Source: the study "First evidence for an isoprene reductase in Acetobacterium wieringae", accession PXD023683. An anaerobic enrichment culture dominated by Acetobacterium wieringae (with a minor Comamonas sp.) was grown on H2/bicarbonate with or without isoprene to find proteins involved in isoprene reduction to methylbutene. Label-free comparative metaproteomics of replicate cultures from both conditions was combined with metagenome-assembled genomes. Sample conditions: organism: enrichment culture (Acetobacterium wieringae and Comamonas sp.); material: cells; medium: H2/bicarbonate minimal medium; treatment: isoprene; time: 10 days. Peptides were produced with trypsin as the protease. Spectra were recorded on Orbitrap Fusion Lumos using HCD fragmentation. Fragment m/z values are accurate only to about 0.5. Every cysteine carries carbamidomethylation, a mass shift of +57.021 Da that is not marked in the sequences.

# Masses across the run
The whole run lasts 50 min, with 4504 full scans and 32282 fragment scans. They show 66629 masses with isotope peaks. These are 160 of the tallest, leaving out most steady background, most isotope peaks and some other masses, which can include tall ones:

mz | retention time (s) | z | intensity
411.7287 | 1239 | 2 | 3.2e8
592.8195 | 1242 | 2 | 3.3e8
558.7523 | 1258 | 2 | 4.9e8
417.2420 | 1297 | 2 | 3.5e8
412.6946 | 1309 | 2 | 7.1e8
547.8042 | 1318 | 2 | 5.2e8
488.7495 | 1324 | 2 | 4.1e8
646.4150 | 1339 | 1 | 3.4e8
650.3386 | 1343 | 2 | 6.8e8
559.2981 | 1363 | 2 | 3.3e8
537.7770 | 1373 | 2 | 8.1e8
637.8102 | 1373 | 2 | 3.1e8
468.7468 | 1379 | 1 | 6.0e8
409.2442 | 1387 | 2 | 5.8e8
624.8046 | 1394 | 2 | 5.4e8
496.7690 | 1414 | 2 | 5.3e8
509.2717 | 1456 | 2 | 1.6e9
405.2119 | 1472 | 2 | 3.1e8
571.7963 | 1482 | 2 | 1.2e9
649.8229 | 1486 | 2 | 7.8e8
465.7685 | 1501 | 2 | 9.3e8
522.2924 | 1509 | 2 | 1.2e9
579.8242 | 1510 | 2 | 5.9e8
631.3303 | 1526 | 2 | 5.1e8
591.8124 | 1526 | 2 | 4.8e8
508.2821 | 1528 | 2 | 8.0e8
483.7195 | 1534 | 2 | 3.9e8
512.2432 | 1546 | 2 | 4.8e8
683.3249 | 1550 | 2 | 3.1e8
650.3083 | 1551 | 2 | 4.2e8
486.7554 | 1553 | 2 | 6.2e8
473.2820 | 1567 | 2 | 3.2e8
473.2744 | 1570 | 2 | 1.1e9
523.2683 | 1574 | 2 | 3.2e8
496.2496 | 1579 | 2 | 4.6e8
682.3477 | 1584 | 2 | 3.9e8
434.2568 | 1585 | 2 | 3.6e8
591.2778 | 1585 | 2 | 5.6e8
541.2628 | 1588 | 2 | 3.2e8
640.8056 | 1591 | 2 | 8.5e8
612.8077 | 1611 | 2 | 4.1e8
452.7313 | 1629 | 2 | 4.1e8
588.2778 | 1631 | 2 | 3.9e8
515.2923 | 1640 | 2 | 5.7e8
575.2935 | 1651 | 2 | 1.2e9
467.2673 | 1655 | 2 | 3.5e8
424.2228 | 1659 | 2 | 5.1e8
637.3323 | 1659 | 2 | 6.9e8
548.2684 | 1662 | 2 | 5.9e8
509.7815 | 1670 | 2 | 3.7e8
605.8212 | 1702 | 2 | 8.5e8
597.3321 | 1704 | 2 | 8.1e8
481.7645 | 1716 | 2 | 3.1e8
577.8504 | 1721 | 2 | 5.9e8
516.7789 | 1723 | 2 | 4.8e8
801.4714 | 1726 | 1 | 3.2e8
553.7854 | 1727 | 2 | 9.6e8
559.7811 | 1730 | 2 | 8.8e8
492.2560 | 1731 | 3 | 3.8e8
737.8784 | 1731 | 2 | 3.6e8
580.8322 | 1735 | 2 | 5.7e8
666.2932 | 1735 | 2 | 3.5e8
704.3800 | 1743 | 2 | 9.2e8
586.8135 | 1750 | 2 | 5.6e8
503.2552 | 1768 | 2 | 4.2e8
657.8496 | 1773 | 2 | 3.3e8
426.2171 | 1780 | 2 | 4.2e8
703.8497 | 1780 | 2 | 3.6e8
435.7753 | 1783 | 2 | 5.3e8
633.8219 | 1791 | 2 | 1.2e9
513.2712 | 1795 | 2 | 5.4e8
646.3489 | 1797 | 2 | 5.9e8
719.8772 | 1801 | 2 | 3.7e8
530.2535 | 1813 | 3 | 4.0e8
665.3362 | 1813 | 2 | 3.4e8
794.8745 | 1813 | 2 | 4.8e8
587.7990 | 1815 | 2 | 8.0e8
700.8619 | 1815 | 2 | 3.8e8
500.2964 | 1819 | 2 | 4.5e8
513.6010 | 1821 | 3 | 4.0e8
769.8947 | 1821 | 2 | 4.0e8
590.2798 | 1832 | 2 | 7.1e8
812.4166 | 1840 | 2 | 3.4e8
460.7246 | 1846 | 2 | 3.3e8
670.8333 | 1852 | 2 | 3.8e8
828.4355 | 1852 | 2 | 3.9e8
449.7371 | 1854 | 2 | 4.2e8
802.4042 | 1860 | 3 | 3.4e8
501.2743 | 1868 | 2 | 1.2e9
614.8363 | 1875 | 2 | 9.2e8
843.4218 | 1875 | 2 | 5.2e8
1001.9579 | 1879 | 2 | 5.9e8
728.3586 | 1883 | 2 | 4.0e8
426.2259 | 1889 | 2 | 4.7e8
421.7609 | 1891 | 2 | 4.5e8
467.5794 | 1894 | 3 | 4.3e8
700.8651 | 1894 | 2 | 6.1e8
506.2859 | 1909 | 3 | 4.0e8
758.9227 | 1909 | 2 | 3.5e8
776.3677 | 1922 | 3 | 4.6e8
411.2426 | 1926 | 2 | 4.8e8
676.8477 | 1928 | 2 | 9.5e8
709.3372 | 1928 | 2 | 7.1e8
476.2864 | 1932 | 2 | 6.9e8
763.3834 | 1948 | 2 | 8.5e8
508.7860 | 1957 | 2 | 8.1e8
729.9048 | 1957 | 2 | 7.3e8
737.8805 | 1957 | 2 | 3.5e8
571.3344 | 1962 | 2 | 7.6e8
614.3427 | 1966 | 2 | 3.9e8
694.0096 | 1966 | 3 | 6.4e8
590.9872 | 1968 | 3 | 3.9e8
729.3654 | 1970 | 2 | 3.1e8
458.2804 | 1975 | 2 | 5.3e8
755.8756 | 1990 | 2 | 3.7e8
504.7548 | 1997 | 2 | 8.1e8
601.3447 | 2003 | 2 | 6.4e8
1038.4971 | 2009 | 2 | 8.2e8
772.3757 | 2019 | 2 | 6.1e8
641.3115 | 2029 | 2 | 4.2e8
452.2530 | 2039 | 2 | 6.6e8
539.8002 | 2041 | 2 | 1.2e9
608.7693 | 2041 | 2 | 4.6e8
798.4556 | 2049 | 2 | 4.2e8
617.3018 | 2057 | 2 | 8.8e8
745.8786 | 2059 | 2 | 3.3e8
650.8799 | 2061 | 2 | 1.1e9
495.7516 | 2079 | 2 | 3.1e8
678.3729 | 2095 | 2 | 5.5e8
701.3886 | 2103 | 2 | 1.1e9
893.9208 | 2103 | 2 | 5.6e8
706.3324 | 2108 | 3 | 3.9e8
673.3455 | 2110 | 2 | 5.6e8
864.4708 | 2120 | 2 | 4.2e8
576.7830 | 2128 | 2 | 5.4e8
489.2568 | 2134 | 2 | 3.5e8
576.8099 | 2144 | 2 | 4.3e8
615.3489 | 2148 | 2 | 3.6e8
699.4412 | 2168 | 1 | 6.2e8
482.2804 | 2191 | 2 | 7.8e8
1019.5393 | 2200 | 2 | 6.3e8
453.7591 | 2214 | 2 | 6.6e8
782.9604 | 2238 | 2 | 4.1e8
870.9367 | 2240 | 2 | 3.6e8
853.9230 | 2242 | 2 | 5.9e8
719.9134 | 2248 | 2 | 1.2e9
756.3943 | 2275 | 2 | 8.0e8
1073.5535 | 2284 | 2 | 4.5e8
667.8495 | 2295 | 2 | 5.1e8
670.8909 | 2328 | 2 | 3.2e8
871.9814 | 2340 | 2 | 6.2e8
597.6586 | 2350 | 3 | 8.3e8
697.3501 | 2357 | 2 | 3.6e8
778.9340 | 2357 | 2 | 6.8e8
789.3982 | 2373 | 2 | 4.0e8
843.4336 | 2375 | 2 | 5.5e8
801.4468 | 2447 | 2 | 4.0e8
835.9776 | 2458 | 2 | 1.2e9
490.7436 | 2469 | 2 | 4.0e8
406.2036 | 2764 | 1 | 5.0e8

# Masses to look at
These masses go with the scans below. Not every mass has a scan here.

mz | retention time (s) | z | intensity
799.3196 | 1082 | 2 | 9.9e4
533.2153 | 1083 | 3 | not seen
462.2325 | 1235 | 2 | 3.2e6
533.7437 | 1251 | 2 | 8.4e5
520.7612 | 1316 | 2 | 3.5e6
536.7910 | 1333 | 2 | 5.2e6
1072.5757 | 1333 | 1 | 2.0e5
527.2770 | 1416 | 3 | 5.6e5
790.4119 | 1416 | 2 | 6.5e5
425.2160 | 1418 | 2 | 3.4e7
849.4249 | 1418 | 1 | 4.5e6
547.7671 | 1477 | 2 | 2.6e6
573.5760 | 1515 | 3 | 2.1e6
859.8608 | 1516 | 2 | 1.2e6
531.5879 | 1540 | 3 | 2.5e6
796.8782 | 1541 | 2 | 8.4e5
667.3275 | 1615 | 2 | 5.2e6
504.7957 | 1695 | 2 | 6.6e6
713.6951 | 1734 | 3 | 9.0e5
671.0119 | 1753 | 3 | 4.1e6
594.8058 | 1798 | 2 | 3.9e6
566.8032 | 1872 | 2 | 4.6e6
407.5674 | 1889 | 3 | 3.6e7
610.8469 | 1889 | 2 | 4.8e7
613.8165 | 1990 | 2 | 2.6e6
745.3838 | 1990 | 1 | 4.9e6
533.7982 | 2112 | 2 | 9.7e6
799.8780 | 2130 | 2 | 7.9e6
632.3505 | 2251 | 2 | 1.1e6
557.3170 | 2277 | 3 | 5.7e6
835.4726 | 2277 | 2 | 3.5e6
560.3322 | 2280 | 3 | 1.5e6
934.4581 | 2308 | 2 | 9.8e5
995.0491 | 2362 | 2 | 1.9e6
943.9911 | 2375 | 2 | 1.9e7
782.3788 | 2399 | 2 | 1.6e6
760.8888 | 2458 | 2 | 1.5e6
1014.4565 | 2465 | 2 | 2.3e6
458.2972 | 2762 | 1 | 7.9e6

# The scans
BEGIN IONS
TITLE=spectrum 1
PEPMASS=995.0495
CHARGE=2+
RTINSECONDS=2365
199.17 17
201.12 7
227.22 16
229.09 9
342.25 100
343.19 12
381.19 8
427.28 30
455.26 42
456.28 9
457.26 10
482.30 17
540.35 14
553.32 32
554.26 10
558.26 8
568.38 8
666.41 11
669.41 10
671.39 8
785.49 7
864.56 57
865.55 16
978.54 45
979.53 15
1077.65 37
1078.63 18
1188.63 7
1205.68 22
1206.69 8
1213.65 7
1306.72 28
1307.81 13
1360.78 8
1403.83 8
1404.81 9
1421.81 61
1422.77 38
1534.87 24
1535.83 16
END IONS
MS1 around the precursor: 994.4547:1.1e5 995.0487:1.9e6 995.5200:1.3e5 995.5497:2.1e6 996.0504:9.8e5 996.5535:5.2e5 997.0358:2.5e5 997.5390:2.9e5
Top hit: LLDLIDTQVNPTIATYAK, 99%
What each peak is: 199.17 -> a2, 201.12 -> y2-NH3, 227.22 -> b2, 342.25 -> b3, 381.19 -> y3, 427.28 -> a4, 455.26 -> b4, 456.28 -> b4 iso1, 482.30 -> y4, 540.35 -> a5, 553.32 -> y5, 554.26 -> y5 iso1, 568.38 -> b5, 666.41 -> y6, 864.56 -> y8, 865.55 -> y8 iso1, 978.54 -> y9, 979.53 -> y9 iso1, 1077.65 -> y10, 1078.63 -> y10 iso1, 1188.63 -> y11-NH3, 1205.68 -> y11, 1206.69 -> y11 iso1, 1306.72 -> y12, 1307.81 -> y12 iso1, 1403.83 -> y13-H2O, 1404.81 -> y13-NH3, 1421.81 -> y13, 1422.77 -> y13 iso1, 1534.87 -> y14, 1535.83 -> y14 iso1

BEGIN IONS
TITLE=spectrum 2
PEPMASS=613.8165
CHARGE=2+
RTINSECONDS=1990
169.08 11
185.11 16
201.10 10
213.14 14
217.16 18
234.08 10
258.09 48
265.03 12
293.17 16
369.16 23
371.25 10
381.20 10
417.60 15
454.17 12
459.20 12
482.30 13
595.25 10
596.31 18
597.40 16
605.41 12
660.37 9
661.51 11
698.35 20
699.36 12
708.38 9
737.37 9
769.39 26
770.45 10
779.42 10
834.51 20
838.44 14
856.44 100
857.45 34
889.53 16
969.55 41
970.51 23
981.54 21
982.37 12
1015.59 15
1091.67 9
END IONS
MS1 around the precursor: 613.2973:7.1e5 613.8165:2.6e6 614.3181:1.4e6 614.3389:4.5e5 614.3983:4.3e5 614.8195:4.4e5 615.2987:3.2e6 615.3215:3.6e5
Top hit: SGLLSATTDFSK, 99%
What each peak is: 217.16 -> y2-NH3, 234.08 -> y2, 258.09 -> b3, 371.25 -> b4, 381.20 -> y3, 698.35 -> y6, 769.39 -> y7, 770.45 -> y7 iso1, 838.44 -> y8-H2O, 856.44 -> y8, 857.45 -> y8 iso1, 969.55 -> y9, 970.51 -> y9 iso1

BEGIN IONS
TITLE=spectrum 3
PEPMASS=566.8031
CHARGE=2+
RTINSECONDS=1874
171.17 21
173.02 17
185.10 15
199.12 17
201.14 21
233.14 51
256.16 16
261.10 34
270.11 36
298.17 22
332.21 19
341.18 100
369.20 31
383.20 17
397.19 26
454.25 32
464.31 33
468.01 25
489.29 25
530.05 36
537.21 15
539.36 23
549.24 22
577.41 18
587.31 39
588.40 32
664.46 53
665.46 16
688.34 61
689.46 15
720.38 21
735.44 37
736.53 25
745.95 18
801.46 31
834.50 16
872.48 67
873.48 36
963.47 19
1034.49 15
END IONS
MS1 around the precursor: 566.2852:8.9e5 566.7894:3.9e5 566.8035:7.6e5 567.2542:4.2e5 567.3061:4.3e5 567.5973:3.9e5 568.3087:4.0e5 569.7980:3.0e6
Top hit: FIAITGPN[Deamidated]GGGK, 80%
What each peak is: 233.14 -> a2, 261.10 -> y3 or b2, 332.21 -> b3, 587.31 -> y7, 688.34 -> y8, 689.46 -> y8 iso1, 801.46 -> y9, 872.48 -> y10, 873.48 -> y10 iso1

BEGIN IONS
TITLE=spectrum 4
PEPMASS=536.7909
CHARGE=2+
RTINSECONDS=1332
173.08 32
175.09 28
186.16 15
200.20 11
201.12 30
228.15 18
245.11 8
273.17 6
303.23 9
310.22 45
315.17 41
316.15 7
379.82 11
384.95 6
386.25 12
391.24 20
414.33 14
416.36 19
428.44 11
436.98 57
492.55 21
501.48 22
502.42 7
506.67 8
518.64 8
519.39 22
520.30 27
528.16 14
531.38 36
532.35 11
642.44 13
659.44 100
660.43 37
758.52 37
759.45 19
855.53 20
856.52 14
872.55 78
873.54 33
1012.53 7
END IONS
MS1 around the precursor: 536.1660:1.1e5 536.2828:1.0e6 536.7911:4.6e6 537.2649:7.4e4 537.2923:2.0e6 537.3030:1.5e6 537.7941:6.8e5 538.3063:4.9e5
Top hit: AENVQDIKR, 99%
What each peak is: 173.08 -> a2, 175.09 -> y1, 201.12 -> b2, 303.23 -> y2, 315.17 -> b3, 379.82 -> y6++, 386.25 -> a4, 414.33 -> b4, 416.36 -> y3, 436.98 -> y7++, 492.55 -> y8-H2O++, 501.48 -> y8++, 528.16 -> parent-H2O++, 531.38 -> y4, 532.35 -> y4 iso1, 642.44 -> y5-NH3, 659.44 -> y5, 660.43 -> y5 iso1, 758.52 -> y6, 759.45 -> y6 iso1, 855.53 -> y7-NH3, 856.52 -> y7-NH3 iso1, 872.55 -> y7, 873.54 -> y7 iso1

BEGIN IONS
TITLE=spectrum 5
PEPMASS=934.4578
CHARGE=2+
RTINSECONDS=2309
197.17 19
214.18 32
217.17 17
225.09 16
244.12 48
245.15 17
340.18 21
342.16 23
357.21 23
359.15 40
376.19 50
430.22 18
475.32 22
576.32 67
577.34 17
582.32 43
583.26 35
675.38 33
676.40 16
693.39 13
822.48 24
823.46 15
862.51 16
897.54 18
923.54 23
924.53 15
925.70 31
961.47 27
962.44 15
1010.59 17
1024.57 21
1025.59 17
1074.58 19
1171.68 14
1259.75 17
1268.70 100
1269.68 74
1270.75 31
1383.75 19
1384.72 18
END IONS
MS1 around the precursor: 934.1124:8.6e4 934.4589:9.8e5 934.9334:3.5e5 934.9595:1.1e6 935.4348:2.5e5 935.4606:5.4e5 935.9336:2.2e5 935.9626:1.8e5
Top hit: QLDQDPFTTFVTVNDK, 99%
What each peak is: 214.18 -> a2, 225.09 -> b2-NH3, 244.12 -> y2-H2O, 340.18 -> b3-NH3, 357.21 -> b3, 359.15 -> y3-NH3, 376.19 -> y3, 475.32 -> y4, 576.32 -> y5, 577.34 -> y5 iso1, 582.32 -> b5-H2O, 675.38 -> y6, 676.40 -> y6 iso1, 822.48 -> y7, 823.46 -> y7 iso1, 923.54 -> y8, 924.53 -> y8 iso1, 925.70 -> parent-H2O++, 1024.57 -> y9, 1025.59 -> y9 iso1, 1171.68 -> y10, 1268.70 -> y11, 1269.68 -> y11 iso1, 1383.75 -> y12, 1384.72 -> y12 iso1

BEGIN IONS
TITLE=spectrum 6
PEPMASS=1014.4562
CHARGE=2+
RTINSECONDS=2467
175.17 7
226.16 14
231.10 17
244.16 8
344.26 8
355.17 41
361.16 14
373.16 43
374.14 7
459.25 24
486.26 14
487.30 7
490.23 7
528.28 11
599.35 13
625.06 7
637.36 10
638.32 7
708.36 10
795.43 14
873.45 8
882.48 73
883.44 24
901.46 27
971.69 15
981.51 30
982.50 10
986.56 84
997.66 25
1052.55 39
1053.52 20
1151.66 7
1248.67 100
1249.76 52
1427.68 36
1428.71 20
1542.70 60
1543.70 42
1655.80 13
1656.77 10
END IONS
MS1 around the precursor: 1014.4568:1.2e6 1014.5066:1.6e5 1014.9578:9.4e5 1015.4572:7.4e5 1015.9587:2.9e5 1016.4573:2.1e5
Top hit: unidentified

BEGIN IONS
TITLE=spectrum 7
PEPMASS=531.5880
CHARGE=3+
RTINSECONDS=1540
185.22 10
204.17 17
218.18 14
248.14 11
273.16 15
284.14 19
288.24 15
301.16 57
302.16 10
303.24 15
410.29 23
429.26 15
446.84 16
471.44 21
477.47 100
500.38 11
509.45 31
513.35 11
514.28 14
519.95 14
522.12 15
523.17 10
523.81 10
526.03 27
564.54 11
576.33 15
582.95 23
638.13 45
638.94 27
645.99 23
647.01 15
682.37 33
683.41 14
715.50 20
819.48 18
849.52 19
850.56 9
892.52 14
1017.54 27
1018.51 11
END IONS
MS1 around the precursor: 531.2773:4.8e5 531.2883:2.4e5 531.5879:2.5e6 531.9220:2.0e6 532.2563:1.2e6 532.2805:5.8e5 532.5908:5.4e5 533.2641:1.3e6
Top hit: YHQFPTHSYEVGK, 99%
What each peak is: 204.17 -> y2, 273.16 -> a2, 301.16 -> b2, 303.24 -> y3, 410.29 -> y7++, 429.26 -> b3, 477.47 -> y12+++, 509.45 -> y9++, 576.33 -> b4, 582.95 -> y10++, 645.99 -> b10++, 682.37 -> y6, 683.41 -> y6 iso1, 819.48 -> y7, 1017.54 -> y9, 1018.51 -> y9 iso1

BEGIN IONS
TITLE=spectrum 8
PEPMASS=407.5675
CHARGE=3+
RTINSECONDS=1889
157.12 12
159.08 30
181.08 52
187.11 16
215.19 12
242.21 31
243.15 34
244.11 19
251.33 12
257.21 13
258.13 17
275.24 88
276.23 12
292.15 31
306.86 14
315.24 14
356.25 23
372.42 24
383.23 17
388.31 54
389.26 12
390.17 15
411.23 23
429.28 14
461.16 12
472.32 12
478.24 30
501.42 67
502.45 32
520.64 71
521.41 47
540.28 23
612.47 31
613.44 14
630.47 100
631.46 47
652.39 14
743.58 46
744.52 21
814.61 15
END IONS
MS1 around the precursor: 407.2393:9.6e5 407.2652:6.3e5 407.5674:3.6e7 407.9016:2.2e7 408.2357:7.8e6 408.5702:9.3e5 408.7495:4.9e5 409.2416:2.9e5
Top hit: YQDALELIKK, 99%
What each peak is: 251.33 -> y4++, 257.21 -> y2-H2O, 275.24 -> y2, 292.15 -> b2, 306.86 -> y5-H2O++, 372.42 -> y6++, 388.31 -> y3, 389.26 -> y3 iso1, 390.17 -> b3-NH3, 461.16 -> b4-NH3, 478.24 -> b4, 501.42 -> y4, 630.47 -> y5, 631.46 -> y5 iso1, 743.58 -> y6, 744.52 -> y6 iso1, 814.61 -> y7

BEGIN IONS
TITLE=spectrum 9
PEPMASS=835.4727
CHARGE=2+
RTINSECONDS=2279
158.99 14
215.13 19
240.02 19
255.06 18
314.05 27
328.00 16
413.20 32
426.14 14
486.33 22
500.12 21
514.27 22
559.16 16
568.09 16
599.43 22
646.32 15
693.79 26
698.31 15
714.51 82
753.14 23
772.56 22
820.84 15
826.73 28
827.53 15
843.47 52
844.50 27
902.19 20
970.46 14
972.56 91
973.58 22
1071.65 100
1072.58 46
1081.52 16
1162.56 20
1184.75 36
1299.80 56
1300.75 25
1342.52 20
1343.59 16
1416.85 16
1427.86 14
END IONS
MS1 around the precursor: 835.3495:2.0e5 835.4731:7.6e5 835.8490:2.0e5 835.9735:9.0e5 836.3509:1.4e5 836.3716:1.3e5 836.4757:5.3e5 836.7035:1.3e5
Top hit: LEKDIVEAEIEILR, 99%
What each peak is: 215.13 -> a2, 486.33 -> b4, 599.43 -> b5, 714.51 -> y12++, 772.56 -> y6, 826.73 -> parent-H2O++, 843.47 -> y7, 844.50 -> y7 iso1, 972.56 -> y8, 973.58 -> y8 iso1, 1071.65 -> y9, 1072.58 -> y9 iso1, 1184.75 -> y10, 1299.80 -> y11, 1300.75 -> y11 iso1, 1427.86 -> y12

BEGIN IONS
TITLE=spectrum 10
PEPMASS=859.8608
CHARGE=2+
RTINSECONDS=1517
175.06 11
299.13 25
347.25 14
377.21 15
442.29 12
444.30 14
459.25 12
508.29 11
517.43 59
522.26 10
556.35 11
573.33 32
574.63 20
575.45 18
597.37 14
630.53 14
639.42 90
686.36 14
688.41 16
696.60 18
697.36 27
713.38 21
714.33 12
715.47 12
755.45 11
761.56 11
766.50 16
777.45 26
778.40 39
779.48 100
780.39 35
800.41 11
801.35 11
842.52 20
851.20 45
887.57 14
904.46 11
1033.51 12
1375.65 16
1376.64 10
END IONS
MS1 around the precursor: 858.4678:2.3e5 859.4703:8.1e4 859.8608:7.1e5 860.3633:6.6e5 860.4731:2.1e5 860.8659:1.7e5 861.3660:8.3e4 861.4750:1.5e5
Top hit: YYDEDESEDERLR, 99%
What each peak is: 175.06 -> y1, 299.13 -> a2, 442.29 -> b3, 444.30 -> y3, 508.29 -> y8-H2O++, 517.43 -> y8++, 556.35 -> y4-NH3, 573.33 -> y4, 574.63 -> y9++, 630.53 -> y10-H2O++, 639.42 -> y10++, 686.36 -> b5, 688.41 -> y5, 778.40 -> y12++, 800.41 -> y6-NH3, 851.20 -> parent-H2O++, 904.46 -> y7, 1033.51 -> y8, 1375.65 -> y11-NH3, 1376.64 -> y11-NH3 iso1

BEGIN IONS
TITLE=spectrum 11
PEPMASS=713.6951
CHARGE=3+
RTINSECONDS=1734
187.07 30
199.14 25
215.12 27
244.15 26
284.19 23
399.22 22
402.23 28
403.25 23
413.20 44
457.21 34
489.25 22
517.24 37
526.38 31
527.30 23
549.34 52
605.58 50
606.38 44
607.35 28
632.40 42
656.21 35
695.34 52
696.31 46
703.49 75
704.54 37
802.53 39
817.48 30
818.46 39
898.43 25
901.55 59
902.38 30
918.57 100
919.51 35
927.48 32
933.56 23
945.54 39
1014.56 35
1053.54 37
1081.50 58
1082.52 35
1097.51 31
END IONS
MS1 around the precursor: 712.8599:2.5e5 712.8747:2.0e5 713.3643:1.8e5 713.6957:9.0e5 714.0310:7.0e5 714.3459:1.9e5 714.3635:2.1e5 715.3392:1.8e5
Top hit: VVDKCEITIYTNADDVKR, 99%
What each peak is: 199.14 -> b2, 399.22 -> y10+++, 402.23 -> y3, 517.24 -> y4, 632.40 -> y5, 703.49 -> y6, 704.54 -> y6 iso1, 817.48 -> y7, 918.57 -> y8, 919.51 -> y8 iso1, 927.48 -> b8-H2O, 945.54 -> b8, 1081.50 -> y9, 1082.52 -> y9 iso1

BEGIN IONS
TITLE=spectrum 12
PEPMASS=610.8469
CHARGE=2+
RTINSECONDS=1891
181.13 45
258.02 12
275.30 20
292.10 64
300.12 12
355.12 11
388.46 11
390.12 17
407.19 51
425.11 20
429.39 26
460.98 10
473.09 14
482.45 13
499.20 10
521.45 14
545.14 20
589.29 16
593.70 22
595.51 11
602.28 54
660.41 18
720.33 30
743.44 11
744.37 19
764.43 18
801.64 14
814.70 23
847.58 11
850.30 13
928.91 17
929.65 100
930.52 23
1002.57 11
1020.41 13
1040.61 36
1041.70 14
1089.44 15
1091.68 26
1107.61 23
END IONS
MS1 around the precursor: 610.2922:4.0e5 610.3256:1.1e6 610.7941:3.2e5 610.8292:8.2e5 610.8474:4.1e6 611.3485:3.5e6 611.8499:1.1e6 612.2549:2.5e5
The same neutral mass as scan 8, at another charge and at about the same time. The peaks in common include that scan's b2, y2, y3, y6 and y7.
Top hit: YQDALELIKK, 99%
What each peak is: 275.30 -> y2, 292.10 -> b2, 388.46 -> y3, 390.12 -> b3-NH3, 407.19 -> b3, 602.28 -> parent-H2O++, 720.33 -> b6, 743.44 -> y6, 814.70 -> y7, 929.65 -> y8, 930.52 -> y8 iso1, 1040.61 -> y9-NH3, 1041.70 -> y9-NH3 iso1

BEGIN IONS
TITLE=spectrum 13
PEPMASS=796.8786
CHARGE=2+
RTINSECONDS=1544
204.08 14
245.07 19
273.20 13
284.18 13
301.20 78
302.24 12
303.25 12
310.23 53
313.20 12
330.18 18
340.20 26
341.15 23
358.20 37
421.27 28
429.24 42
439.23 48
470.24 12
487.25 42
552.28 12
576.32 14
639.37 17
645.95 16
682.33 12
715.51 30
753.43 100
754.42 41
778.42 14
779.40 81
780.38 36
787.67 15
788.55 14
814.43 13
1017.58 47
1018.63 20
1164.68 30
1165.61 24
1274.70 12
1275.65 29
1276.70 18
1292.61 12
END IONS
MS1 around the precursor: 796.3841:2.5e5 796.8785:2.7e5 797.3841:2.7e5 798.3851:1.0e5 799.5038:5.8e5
Same neutral mass as scan 7, in a different charge state and at about the same time. Shared peaks include scan 7's b2, b3, b4, b10++, y2, y3, y6 and y9.
Top hit: YHQFPTHSYEVGK, 99%
What each peak is: 204.08 -> y2, 273.20 -> a2, 301.20 -> b2, 303.25 -> y3, 429.24 -> b3, 576.32 -> b4, 645.95 -> b10++, 682.33 -> y6, 715.51 -> y12++, 1017.58 -> y9, 1018.63 -> y9 iso1, 1164.68 -> y10, 1165.61 -> y10 iso1, 1274.70 -> y11-H2O, 1275.65 -> y11-NH3, 1276.70 -> y11-NH3 iso1, 1292.61 -> y11

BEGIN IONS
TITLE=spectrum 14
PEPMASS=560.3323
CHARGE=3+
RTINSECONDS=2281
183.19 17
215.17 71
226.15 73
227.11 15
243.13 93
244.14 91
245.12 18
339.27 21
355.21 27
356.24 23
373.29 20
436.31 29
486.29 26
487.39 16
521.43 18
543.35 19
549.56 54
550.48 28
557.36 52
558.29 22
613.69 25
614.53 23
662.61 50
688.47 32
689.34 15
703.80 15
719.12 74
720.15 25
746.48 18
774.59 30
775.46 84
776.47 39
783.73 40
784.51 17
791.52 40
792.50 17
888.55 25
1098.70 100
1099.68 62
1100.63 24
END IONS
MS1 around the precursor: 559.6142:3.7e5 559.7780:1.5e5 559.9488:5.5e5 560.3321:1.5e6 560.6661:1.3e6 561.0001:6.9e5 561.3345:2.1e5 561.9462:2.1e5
Top hit: IELPKPIISMAIEPK, 99%
What each peak is: 215.17 -> a2, 226.15 -> y2-H2O, 243.13 -> b2, 355.21 -> y3-H2O, 373.29 -> y3, 486.29 -> y4, 549.56 -> y10++, 557.36 -> y5, 558.29 -> y5 iso1, 662.61 -> y12++, 688.47 -> y6, 689.34 -> y6 iso1, 719.12 -> y13++, 775.46 -> y7, 776.47 -> y7 iso1, 783.73 -> y14++, 791.52 -> b7, 792.50 -> b7 iso1, 888.55 -> y8, 1098.70 -> y10, 1099.68 -> y10 iso1

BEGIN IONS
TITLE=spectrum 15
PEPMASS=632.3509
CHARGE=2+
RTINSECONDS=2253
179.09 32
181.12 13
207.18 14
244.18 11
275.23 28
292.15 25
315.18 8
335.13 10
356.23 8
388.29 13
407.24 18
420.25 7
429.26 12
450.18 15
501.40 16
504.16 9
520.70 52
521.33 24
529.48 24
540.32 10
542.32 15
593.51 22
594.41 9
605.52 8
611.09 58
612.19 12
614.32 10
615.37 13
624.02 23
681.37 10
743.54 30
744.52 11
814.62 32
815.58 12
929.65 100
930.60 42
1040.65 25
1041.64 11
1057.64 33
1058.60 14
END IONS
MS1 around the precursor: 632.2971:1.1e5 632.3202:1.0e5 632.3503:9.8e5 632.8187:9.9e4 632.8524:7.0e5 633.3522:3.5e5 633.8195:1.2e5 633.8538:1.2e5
Against scan 8, this peptide measures about 43.01 Da heavier. The peaks in common include that scan's y2, y3, y4, y6 and y7. Shifted by that mass: scan 8's b2 to 335.13, b4 to 521.33.
Top hit: [Carbamyl]-YQDALELIKK, 85%
What each peak is: 179.09 -> a1, 207.18 -> b1, 275.23 -> y2, 335.13 -> b2, 388.29 -> y3, 450.18 -> b3, 501.40 -> y4, 504.16 -> b4-NH3, 521.33 -> b4, 529.48 -> y9++, 743.54 -> y6, 744.52 -> y6 iso1, 814.62 -> y7, 815.58 -> y7 iso1, 929.65 -> y8, 930.60 -> y8 iso1, 1040.65 -> y9-NH3, 1041.64 -> y9-NH3 iso1, 1057.64 -> y9, 1058.60 -> y9 iso1

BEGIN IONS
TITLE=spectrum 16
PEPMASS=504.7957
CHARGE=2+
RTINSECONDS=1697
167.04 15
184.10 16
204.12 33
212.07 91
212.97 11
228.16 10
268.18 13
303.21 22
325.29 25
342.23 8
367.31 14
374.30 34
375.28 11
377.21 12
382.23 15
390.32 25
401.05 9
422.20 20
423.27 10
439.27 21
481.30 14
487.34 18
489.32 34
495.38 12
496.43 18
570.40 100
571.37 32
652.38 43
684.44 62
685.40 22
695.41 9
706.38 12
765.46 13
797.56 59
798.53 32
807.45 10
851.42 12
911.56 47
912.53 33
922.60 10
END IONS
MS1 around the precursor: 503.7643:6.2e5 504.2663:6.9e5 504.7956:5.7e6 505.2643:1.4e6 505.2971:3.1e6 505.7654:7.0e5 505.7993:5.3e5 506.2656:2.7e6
Top hit: PNINPVAVGK, 99%
What each peak is: 184.10 -> a2, 204.12 -> y2, 212.07 -> b2, 303.21 -> y3, 325.29 -> b3, 374.30 -> y4, 375.28 -> y4 iso1, 422.20 -> b4-NH3, 439.27 -> b4, 570.40 -> y6, 571.37 -> y6 iso1, 684.44 -> y7, 685.40 -> y7 iso1, 706.38 -> b7, 797.56 -> y8, 798.53 -> y8 iso1, 911.56 -> y9, 912.53 -> y9 iso1

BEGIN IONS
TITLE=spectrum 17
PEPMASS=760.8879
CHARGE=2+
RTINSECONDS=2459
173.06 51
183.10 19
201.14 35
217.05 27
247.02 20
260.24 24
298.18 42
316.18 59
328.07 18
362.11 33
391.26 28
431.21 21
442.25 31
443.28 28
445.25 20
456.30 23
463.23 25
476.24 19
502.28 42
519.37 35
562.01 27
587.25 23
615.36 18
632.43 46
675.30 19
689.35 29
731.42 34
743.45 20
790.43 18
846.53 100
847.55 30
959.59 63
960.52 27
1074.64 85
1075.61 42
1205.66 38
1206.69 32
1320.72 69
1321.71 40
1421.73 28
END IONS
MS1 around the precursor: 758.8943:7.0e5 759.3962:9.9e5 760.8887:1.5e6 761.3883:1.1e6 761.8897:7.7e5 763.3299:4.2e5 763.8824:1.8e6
Top hit: VTDMDIDVIQMLK, 99%
What each peak is: 173.06 -> a2, 183.10 -> b2-H2O, 201.14 -> b2, 260.24 -> y2, 298.18 -> b3-H2O, 316.18 -> b3, 391.26 -> y3, 502.28 -> y4-NH3, 519.37 -> y4, 615.36 -> y5-NH3, 632.43 -> y5, 675.30 -> b6, 731.42 -> y6, 790.43 -> b7, 846.53 -> y7, 847.55 -> y7 iso1, 959.59 -> y8, 960.52 -> y8 iso1, 1074.64 -> y9, 1075.61 -> y9 iso1, 1205.66 -> y10, 1206.69 -> y10 iso1, 1320.72 -> y11, 1321.71 -> y11 iso1, 1421.73 -> y12

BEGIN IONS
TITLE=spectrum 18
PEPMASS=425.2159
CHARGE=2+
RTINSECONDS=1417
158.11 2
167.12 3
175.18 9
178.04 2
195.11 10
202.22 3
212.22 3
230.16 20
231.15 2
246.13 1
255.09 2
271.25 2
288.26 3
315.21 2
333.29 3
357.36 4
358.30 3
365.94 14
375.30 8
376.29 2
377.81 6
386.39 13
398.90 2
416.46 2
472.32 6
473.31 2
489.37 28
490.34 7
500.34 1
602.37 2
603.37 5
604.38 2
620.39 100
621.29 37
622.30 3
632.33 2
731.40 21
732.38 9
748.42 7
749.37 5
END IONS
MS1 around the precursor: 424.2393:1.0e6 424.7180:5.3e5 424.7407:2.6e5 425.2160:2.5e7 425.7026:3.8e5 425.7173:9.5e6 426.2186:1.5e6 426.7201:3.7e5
Top hit: TQMNSLR, 99%
What each peak is: 175.18 -> y1, 202.22 -> a2, 212.22 -> b2-H2O, 230.16 -> b2, 288.26 -> y2, 333.29 -> a3, 357.36 -> y3-H2O, 365.94 -> y6-H2O++, 375.30 -> y3, 376.29 -> y3 iso1, 472.32 -> y4-NH3, 473.31 -> y4-NH3 iso1, 489.37 -> y4, 490.34 -> y4 iso1, 602.37 -> y5-H2O, 603.37 -> y5-NH3, 604.38 -> y5-NH3 iso1, 620.39 -> y5, 621.29 -> y5 iso1, 731.40 -> y6-NH3, 732.38 -> y6-NH3 iso1, 748.42 -> y6, 749.37 -> y6 iso1

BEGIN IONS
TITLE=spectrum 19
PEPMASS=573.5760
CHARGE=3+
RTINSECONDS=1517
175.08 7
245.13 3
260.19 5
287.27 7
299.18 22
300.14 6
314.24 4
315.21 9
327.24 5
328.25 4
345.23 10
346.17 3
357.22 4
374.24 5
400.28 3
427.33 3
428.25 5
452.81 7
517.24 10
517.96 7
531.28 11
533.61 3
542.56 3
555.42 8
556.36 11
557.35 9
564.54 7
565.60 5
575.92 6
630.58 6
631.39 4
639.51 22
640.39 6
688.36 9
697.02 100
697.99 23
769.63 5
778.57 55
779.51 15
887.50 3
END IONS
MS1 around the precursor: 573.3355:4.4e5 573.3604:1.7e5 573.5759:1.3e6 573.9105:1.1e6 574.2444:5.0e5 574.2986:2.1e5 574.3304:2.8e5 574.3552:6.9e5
The same neutral mass as scan 10, at another charge and at about the same time. The peaks in common include scan 10's y1, y5, y8++, y10++ and y12++.
Top hit: YYDEDESEDERLR, 99%
What each peak is: 175.08 -> y1, 287.27 -> y4++, 299.18 -> a2, 327.24 -> b2, 427.33 -> y3-NH3, 452.81 -> y7++, 517.24 -> y8++, 555.42 -> y4-H2O, 556.36 -> y4-NH3, 639.51 -> y10++, 688.36 -> y5, 697.02 -> y11++, 778.57 -> y12++

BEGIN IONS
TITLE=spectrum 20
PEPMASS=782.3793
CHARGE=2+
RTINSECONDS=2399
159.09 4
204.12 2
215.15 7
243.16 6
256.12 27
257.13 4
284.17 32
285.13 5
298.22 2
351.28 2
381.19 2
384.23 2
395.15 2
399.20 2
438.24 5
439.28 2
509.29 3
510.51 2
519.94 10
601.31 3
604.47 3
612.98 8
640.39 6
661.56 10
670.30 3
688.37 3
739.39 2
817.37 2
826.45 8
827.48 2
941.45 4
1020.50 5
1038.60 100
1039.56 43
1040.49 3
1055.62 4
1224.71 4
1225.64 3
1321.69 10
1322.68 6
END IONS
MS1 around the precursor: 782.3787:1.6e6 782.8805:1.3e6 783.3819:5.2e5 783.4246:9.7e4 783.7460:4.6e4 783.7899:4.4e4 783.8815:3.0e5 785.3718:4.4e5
Top hit: LEPWPDSVMASFGK, 99%
What each peak is: 159.09 -> Imm-W, 204.12 -> y2, 215.15 -> a2, 243.16 -> b2, 351.28 -> y3, 438.24 -> y4, 439.28 -> y4 iso1, 509.29 -> y5, 519.94 -> y10++, 612.98 -> y11++, 640.39 -> y6, 661.56 -> y12++, 739.39 -> y7, 826.45 -> y8, 827.48 -> y8 iso1, 941.45 -> y9, 1020.50 -> y10-H2O, 1038.60 -> y10, 1039.56 -> y10 iso1, 1055.62 -> b9, 1224.71 -> y11, 1225.64 -> y11 iso1, 1321.69 -> y12, 1322.68 -> y12 iso1

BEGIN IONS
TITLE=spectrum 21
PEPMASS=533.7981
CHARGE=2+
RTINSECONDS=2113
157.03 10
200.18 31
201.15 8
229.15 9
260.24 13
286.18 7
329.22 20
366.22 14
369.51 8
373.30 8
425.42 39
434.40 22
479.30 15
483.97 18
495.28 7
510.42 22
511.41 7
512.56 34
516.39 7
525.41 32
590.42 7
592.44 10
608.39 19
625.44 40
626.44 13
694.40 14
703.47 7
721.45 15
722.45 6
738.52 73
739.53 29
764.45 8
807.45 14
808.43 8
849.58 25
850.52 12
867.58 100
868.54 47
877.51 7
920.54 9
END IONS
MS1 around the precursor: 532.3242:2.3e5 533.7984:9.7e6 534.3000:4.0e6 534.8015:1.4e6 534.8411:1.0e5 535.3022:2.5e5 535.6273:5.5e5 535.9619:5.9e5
Top hit: [Carbamyl]-GVELDHLIK, 70%
What each peak is: 200.18 -> b2, 260.24 -> y2, 329.22 -> b3, 373.30 -> y3, 425.42 -> y7-H2O++, 434.40 -> y7++, 483.97 -> y8++, 510.42 -> y4, 511.41 -> y4 iso1, 608.39 -> y5-NH3, 625.44 -> y5, 626.44 -> y5 iso1, 694.40 -> b6, 721.45 -> y6-NH3, 722.45 -> y6-NH3 iso1, 738.52 -> y6, 739.53 -> y6 iso1, 807.45 -> b7, 808.43 -> b7 iso1, 849.58 -> y7-H2O, 867.58 -> y7, 868.54 -> y7 iso1, 920.54 -> b8

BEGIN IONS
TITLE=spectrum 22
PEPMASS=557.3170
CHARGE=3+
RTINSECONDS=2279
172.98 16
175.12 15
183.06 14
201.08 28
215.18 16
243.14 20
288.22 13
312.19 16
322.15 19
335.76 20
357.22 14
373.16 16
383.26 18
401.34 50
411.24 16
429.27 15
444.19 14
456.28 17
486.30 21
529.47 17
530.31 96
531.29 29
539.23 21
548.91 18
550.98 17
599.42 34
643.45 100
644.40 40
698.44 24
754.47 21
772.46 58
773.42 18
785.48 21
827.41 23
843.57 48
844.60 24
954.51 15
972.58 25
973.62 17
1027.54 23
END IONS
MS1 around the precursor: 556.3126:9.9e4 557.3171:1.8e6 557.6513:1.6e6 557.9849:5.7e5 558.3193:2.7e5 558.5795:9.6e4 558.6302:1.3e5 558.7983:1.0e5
The same neutral mass as scan 9, in a different charge state and at about the same time. Shared peaks include that scan's b4, b5, y6, y7 and y8.
Top hit: LEKDIVEAEIEILR, 99%
What each peak is: 175.12 -> y1, 215.18 -> a2, 243.14 -> b2, 288.22 -> y2, 383.26 -> y3-H2O, 401.34 -> y3, 486.30 -> b4, 530.31 -> y4, 531.29 -> y4 iso1, 599.42 -> b5, 643.45 -> y5, 644.40 -> y5 iso1, 698.44 -> b6, 754.47 -> y6-H2O, 772.46 -> y6, 773.42 -> y6 iso1, 827.41 -> b7, 843.57 -> y7, 844.60 -> y7 iso1, 954.51 -> y8-H2O, 972.58 -> y8, 973.62 -> y8 iso1, 1027.54 -> b9

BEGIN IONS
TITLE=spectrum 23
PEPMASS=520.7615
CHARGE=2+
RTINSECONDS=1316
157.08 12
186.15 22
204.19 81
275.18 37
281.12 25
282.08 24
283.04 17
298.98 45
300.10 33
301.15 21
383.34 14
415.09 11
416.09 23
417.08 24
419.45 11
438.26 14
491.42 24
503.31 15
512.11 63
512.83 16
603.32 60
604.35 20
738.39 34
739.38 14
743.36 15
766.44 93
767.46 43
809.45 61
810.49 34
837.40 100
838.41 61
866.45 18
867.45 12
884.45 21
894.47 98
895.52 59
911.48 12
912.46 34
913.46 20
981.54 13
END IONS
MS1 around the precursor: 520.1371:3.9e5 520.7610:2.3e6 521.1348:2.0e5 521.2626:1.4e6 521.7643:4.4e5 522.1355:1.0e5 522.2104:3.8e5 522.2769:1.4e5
Top hit: RPEGYYAGK, 99%
What each peak is: 186.15 -> y2-H2O, 204.19 -> y2, 275.18 -> y3, 383.34 -> b3, 419.45 -> b7++, 438.26 -> y4, 512.11 -> parent-H2O++, 603.32 -> b5, 604.35 -> b5 iso1, 766.44 -> b6, 767.46 -> b6 iso1, 837.40 -> b7, 838.41 -> b7 iso1, 866.45 -> y8-H2O or a8, 884.45 -> y8, 894.47 -> b8, 895.52 -> b8 iso1

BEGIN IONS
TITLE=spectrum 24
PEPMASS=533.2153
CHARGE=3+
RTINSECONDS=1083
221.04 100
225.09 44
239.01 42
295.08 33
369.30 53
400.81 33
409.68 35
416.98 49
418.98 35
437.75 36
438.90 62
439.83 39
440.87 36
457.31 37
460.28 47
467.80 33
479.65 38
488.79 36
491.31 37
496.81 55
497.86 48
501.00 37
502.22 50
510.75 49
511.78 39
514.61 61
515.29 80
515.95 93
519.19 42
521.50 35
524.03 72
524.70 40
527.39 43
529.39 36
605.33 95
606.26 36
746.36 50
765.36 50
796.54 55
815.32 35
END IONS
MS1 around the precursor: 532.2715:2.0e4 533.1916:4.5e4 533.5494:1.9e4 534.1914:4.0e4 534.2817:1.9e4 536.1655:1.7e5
Top hit: RNEECGSCGGSGAEK, 70%
What each peak is: 491.31 -> y5, 527.39 -> parent-H2O+++, 529.39 -> b4, 605.33 -> y7, 606.26 -> y7 iso1, 746.36 -> b6, 765.36 -> y8

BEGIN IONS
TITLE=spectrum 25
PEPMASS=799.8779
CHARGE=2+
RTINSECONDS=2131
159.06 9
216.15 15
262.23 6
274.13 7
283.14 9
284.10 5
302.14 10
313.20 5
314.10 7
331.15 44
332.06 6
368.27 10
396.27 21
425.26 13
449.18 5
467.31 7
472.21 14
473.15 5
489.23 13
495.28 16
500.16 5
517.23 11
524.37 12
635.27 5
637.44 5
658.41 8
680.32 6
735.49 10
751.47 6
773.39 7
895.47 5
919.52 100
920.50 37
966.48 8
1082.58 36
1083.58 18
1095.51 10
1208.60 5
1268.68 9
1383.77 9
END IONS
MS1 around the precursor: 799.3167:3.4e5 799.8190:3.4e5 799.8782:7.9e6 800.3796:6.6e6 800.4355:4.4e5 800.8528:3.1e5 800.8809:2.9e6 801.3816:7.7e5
Top hit: TNDWYPANIVYDK, 99%
What each peak is: 159.06 -> Imm-W, 216.15 -> b2, 262.23 -> y2, 313.20 -> b3-H2O, 314.10 -> b3-NH3, 331.15 -> b3, 425.26 -> y3, 489.23 -> a4, 500.16 -> b4-NH3, 517.23 -> b4, 524.37 -> y4, 637.44 -> y5, 680.32 -> b5, 751.47 -> y6, 919.52 -> y8, 920.50 -> y8 iso1, 1082.58 -> y9, 1083.58 -> y9 iso1, 1268.68 -> y10, 1383.77 -> y11

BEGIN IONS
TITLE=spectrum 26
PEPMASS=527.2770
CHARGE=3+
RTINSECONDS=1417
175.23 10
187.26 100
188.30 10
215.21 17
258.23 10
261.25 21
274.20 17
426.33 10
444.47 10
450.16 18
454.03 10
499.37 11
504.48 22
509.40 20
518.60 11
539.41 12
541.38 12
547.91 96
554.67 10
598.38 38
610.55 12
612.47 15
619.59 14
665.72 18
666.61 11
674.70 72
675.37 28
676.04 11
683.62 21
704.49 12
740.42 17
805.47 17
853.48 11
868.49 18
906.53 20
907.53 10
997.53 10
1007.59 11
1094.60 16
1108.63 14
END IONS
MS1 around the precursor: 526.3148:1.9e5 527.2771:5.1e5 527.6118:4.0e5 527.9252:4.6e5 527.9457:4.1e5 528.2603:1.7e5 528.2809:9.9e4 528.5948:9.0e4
Top hit: TIQETTTTSIKDNK, 99%
What each peak is: 187.26 -> a2, 215.21 -> b2, 261.25 -> y2, 454.03 -> y8++, 504.48 -> y9++ or y4, 610.55 -> y11-H2O++, 619.59 -> y11++, 674.70 -> y12-H2O++, 683.62 -> y12++, 704.49 -> y6, 805.47 -> y7, 906.53 -> y8, 907.53 -> y8 iso1, 1007.59 -> y9, 1108.63 -> y10

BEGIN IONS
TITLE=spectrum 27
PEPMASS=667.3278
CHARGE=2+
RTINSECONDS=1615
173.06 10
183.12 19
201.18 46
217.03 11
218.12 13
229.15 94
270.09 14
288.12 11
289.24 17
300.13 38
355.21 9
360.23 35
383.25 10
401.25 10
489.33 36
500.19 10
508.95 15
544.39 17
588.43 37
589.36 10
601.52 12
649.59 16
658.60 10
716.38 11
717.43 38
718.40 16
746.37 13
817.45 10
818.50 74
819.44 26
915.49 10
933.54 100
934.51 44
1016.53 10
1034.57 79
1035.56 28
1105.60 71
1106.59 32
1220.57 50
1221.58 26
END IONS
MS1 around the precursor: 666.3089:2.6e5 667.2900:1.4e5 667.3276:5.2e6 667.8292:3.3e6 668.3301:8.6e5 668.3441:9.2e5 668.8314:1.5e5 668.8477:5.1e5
Top hit: LDATDTEVEAAAK, 99%
What each peak is: 201.18 -> a2, 218.12 -> y2, 229.15 -> b2, 289.24 -> y3, 300.13 -> b3, 360.23 -> y4, 383.25 -> b4-H2O, 401.25 -> b4, 489.33 -> y5, 508.95 -> y10-H2O++, 544.39 -> y11-H2O++, 588.43 -> y6, 589.36 -> y6 iso1, 658.60 -> parent-H2O++, 717.43 -> y7, 718.40 -> y7 iso1, 746.37 -> b7, 817.45 -> a8, 818.50 -> y8, 819.44 -> y8 iso1, 915.49 -> y9-H2O, 933.54 -> y9, 934.51 -> y9 iso1, 1016.53 -> y10-H2O, 1034.57 -> y10, 1035.56 -> y10 iso1, 1105.60 -> y11, 1106.59 -> y11 iso1, 1220.57 -> y12, 1221.58 -> y12 iso1

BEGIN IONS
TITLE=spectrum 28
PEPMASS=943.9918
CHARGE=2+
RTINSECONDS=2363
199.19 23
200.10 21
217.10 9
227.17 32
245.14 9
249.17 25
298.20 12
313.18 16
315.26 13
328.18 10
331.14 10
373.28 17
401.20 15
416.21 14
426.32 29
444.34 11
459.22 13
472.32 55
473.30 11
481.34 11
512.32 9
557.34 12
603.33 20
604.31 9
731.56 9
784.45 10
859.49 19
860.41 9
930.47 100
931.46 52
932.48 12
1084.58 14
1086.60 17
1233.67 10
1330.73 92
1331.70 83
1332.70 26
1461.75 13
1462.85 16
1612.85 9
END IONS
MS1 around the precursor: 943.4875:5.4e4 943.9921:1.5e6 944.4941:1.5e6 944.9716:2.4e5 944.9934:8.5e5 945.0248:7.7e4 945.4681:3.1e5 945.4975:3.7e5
Top hit: LIAQMPFGVPTEMPVEK, 99%
What each peak is: 199.19 -> a2, 227.17 -> b2, 298.20 -> b3, 426.32 -> b4, 472.32 -> y4, 473.30 -> y4 iso1, 557.34 -> b5, 603.33 -> y5, 604.31 -> y5 iso1, 731.56 -> y13++, 784.45 -> b7-NH3, 930.47 -> y8, 931.46 -> y8 iso1, 1086.60 -> y10, 1233.67 -> y11, 1330.73 -> y12, 1331.70 -> y12 iso1, 1461.75 -> y13

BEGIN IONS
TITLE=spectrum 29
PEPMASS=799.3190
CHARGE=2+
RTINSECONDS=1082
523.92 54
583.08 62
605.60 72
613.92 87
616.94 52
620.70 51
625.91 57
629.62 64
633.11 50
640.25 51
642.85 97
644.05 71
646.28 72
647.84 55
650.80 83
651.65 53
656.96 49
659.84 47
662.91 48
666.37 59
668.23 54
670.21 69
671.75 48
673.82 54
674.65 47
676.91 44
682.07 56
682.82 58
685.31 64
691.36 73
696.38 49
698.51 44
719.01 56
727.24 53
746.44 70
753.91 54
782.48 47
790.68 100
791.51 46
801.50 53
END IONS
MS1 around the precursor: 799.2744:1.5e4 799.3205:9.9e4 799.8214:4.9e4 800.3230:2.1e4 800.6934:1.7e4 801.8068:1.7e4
Top hit: unidentified

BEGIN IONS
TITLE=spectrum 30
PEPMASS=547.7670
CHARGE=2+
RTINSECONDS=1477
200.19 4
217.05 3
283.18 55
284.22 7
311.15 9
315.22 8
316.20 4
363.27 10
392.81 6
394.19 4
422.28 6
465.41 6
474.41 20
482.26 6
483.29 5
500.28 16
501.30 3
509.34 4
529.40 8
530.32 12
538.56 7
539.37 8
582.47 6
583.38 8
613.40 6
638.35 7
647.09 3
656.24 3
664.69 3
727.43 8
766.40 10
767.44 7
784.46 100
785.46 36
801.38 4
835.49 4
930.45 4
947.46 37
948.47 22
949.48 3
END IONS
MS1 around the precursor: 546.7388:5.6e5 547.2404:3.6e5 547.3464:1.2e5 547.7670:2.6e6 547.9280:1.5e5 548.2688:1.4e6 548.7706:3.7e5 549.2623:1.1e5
Top hit: FYGNLHSEK, 99%
What each peak is: 283.18 -> a2, 311.15 -> b2, 363.27 -> y3, 392.81 -> y7++, 474.41 -> y8++, 500.28 -> y4, 501.30 -> y4 iso1, 613.40 -> y5, 727.43 -> y6, 766.40 -> y7-H2O, 784.46 -> y7, 785.46 -> y7 iso1, 801.38 -> b7-H2O, 947.46 -> y8

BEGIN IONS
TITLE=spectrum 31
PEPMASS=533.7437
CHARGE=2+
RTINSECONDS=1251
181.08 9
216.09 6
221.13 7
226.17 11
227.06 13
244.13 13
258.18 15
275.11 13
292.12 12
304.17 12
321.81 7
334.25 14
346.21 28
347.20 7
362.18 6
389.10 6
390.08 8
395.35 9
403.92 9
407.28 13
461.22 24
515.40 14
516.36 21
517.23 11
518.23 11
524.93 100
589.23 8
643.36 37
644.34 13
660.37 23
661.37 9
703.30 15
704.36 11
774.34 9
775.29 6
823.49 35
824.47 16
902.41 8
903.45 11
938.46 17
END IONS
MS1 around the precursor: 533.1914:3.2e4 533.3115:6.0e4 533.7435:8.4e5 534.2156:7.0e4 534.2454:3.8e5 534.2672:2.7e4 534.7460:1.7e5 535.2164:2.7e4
Top hit: QDYQADAQK, 95%
What each peak is: 216.09 -> a2, 226.17 -> b2-H2O, 227.06 -> b2-NH3, 244.13 -> b2, 258.18 -> y2-NH3, 275.11 -> y2, 321.81 -> y6-H2O++, 346.21 -> y3, 389.10 -> b3-H2O, 390.08 -> b3-NH3, 407.28 -> b3, 461.22 -> y4, 524.93 -> parent-H2O++, 589.23 -> b5-NH3, 643.36 -> y6-NH3, 644.34 -> y6-NH3 iso1, 660.37 -> y6, 661.37 -> y6 iso1, 703.30 -> b6-H2O, 774.34 -> b7-H2O, 823.49 -> y7, 824.47 -> y7 iso1, 902.41 -> b8-H2O, 903.45 -> b8-NH3, 938.46 -> y8

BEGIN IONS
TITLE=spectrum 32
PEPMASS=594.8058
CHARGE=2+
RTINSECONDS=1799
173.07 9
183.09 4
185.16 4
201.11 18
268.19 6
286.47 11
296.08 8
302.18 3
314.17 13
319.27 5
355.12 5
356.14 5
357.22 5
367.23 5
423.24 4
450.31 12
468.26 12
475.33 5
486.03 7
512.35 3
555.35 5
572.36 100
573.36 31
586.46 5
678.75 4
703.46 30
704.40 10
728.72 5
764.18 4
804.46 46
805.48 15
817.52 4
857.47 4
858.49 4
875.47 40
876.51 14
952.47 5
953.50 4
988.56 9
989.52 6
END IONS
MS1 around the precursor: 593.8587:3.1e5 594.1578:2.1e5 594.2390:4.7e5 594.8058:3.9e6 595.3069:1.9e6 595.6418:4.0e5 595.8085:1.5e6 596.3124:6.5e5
Top hit: EALATMPGVSGR, 99%
What each peak is: 173.07 -> a2, 183.09 -> b2-H2O, 201.11 -> b2, 296.08 -> b3-H2O, 302.18 -> y3-NH3, 314.17 -> b3, 319.27 -> y3, 367.23 -> b4-H2O, 468.26 -> b5-H2O, 475.33 -> y5, 555.35 -> y6-NH3, 572.36 -> y6, 573.36 -> y6 iso1, 703.46 -> y7, 704.40 -> y7 iso1, 804.46 -> y8, 805.48 -> y8 iso1, 857.47 -> y9-H2O, 875.47 -> y9, 876.51 -> y9 iso1, 988.56 -> y10, 989.52 -> y10 iso1

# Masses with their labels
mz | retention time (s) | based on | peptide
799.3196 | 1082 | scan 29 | unlabelled
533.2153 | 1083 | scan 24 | RNEECGSCGGSGAEK (uncertain)
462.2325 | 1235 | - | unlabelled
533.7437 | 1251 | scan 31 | QDYQADAQK
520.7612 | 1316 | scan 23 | RPEGYYAGK
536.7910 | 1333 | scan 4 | AENVQDIKR
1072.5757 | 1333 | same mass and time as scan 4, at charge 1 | AENVQDIKR
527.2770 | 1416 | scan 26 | TIQETTTTSIKDNK
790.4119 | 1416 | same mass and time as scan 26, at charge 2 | TIQETTTTSIKDNK
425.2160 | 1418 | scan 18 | TQMNSLR
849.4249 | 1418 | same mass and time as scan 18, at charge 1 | TQMNSLR
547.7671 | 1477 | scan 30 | FYGNLHSEK
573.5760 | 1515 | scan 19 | YYDEDESEDERLR
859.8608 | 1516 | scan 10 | YYDEDESEDERLR
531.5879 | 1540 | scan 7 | YHQFPTHSYEVGK
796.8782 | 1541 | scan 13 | YHQFPTHSYEVGK
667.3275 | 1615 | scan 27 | LDATDTEVEAAAK
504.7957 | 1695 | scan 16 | PNINPVAVGK
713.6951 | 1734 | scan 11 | VVDKCEITIYTNADDVKR
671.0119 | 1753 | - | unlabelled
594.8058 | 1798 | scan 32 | EALATMPGVSGR
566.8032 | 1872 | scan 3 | FIAITGPN[Deamidated]GGGK (uncertain)
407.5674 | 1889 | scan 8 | YQDALELIKK
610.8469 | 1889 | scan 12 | YQDALELIKK
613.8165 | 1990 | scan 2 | SGLLSATTDFSK
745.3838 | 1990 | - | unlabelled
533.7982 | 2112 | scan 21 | [Carbamyl]-GVELDHLIK (uncertain)
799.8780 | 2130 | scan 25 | TNDWYPANIVYDK
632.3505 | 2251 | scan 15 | [Carbamyl]-YQDALELIKK
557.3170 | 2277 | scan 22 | LEKDIVEAEIEILR
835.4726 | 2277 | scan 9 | LEKDIVEAEIEILR
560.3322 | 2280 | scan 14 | IELPKPIISMAIEPK
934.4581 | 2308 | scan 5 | QLDQDPFTTFVTVNDK
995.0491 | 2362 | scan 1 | LLDLIDTQVNPTIATYAK
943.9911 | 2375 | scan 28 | LIAQMPFGVPTEMPVEK
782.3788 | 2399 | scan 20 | LEPWPDSVMASFGK
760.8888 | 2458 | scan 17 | VTDMDIDVIQMLK
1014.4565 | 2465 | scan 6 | unlabelled
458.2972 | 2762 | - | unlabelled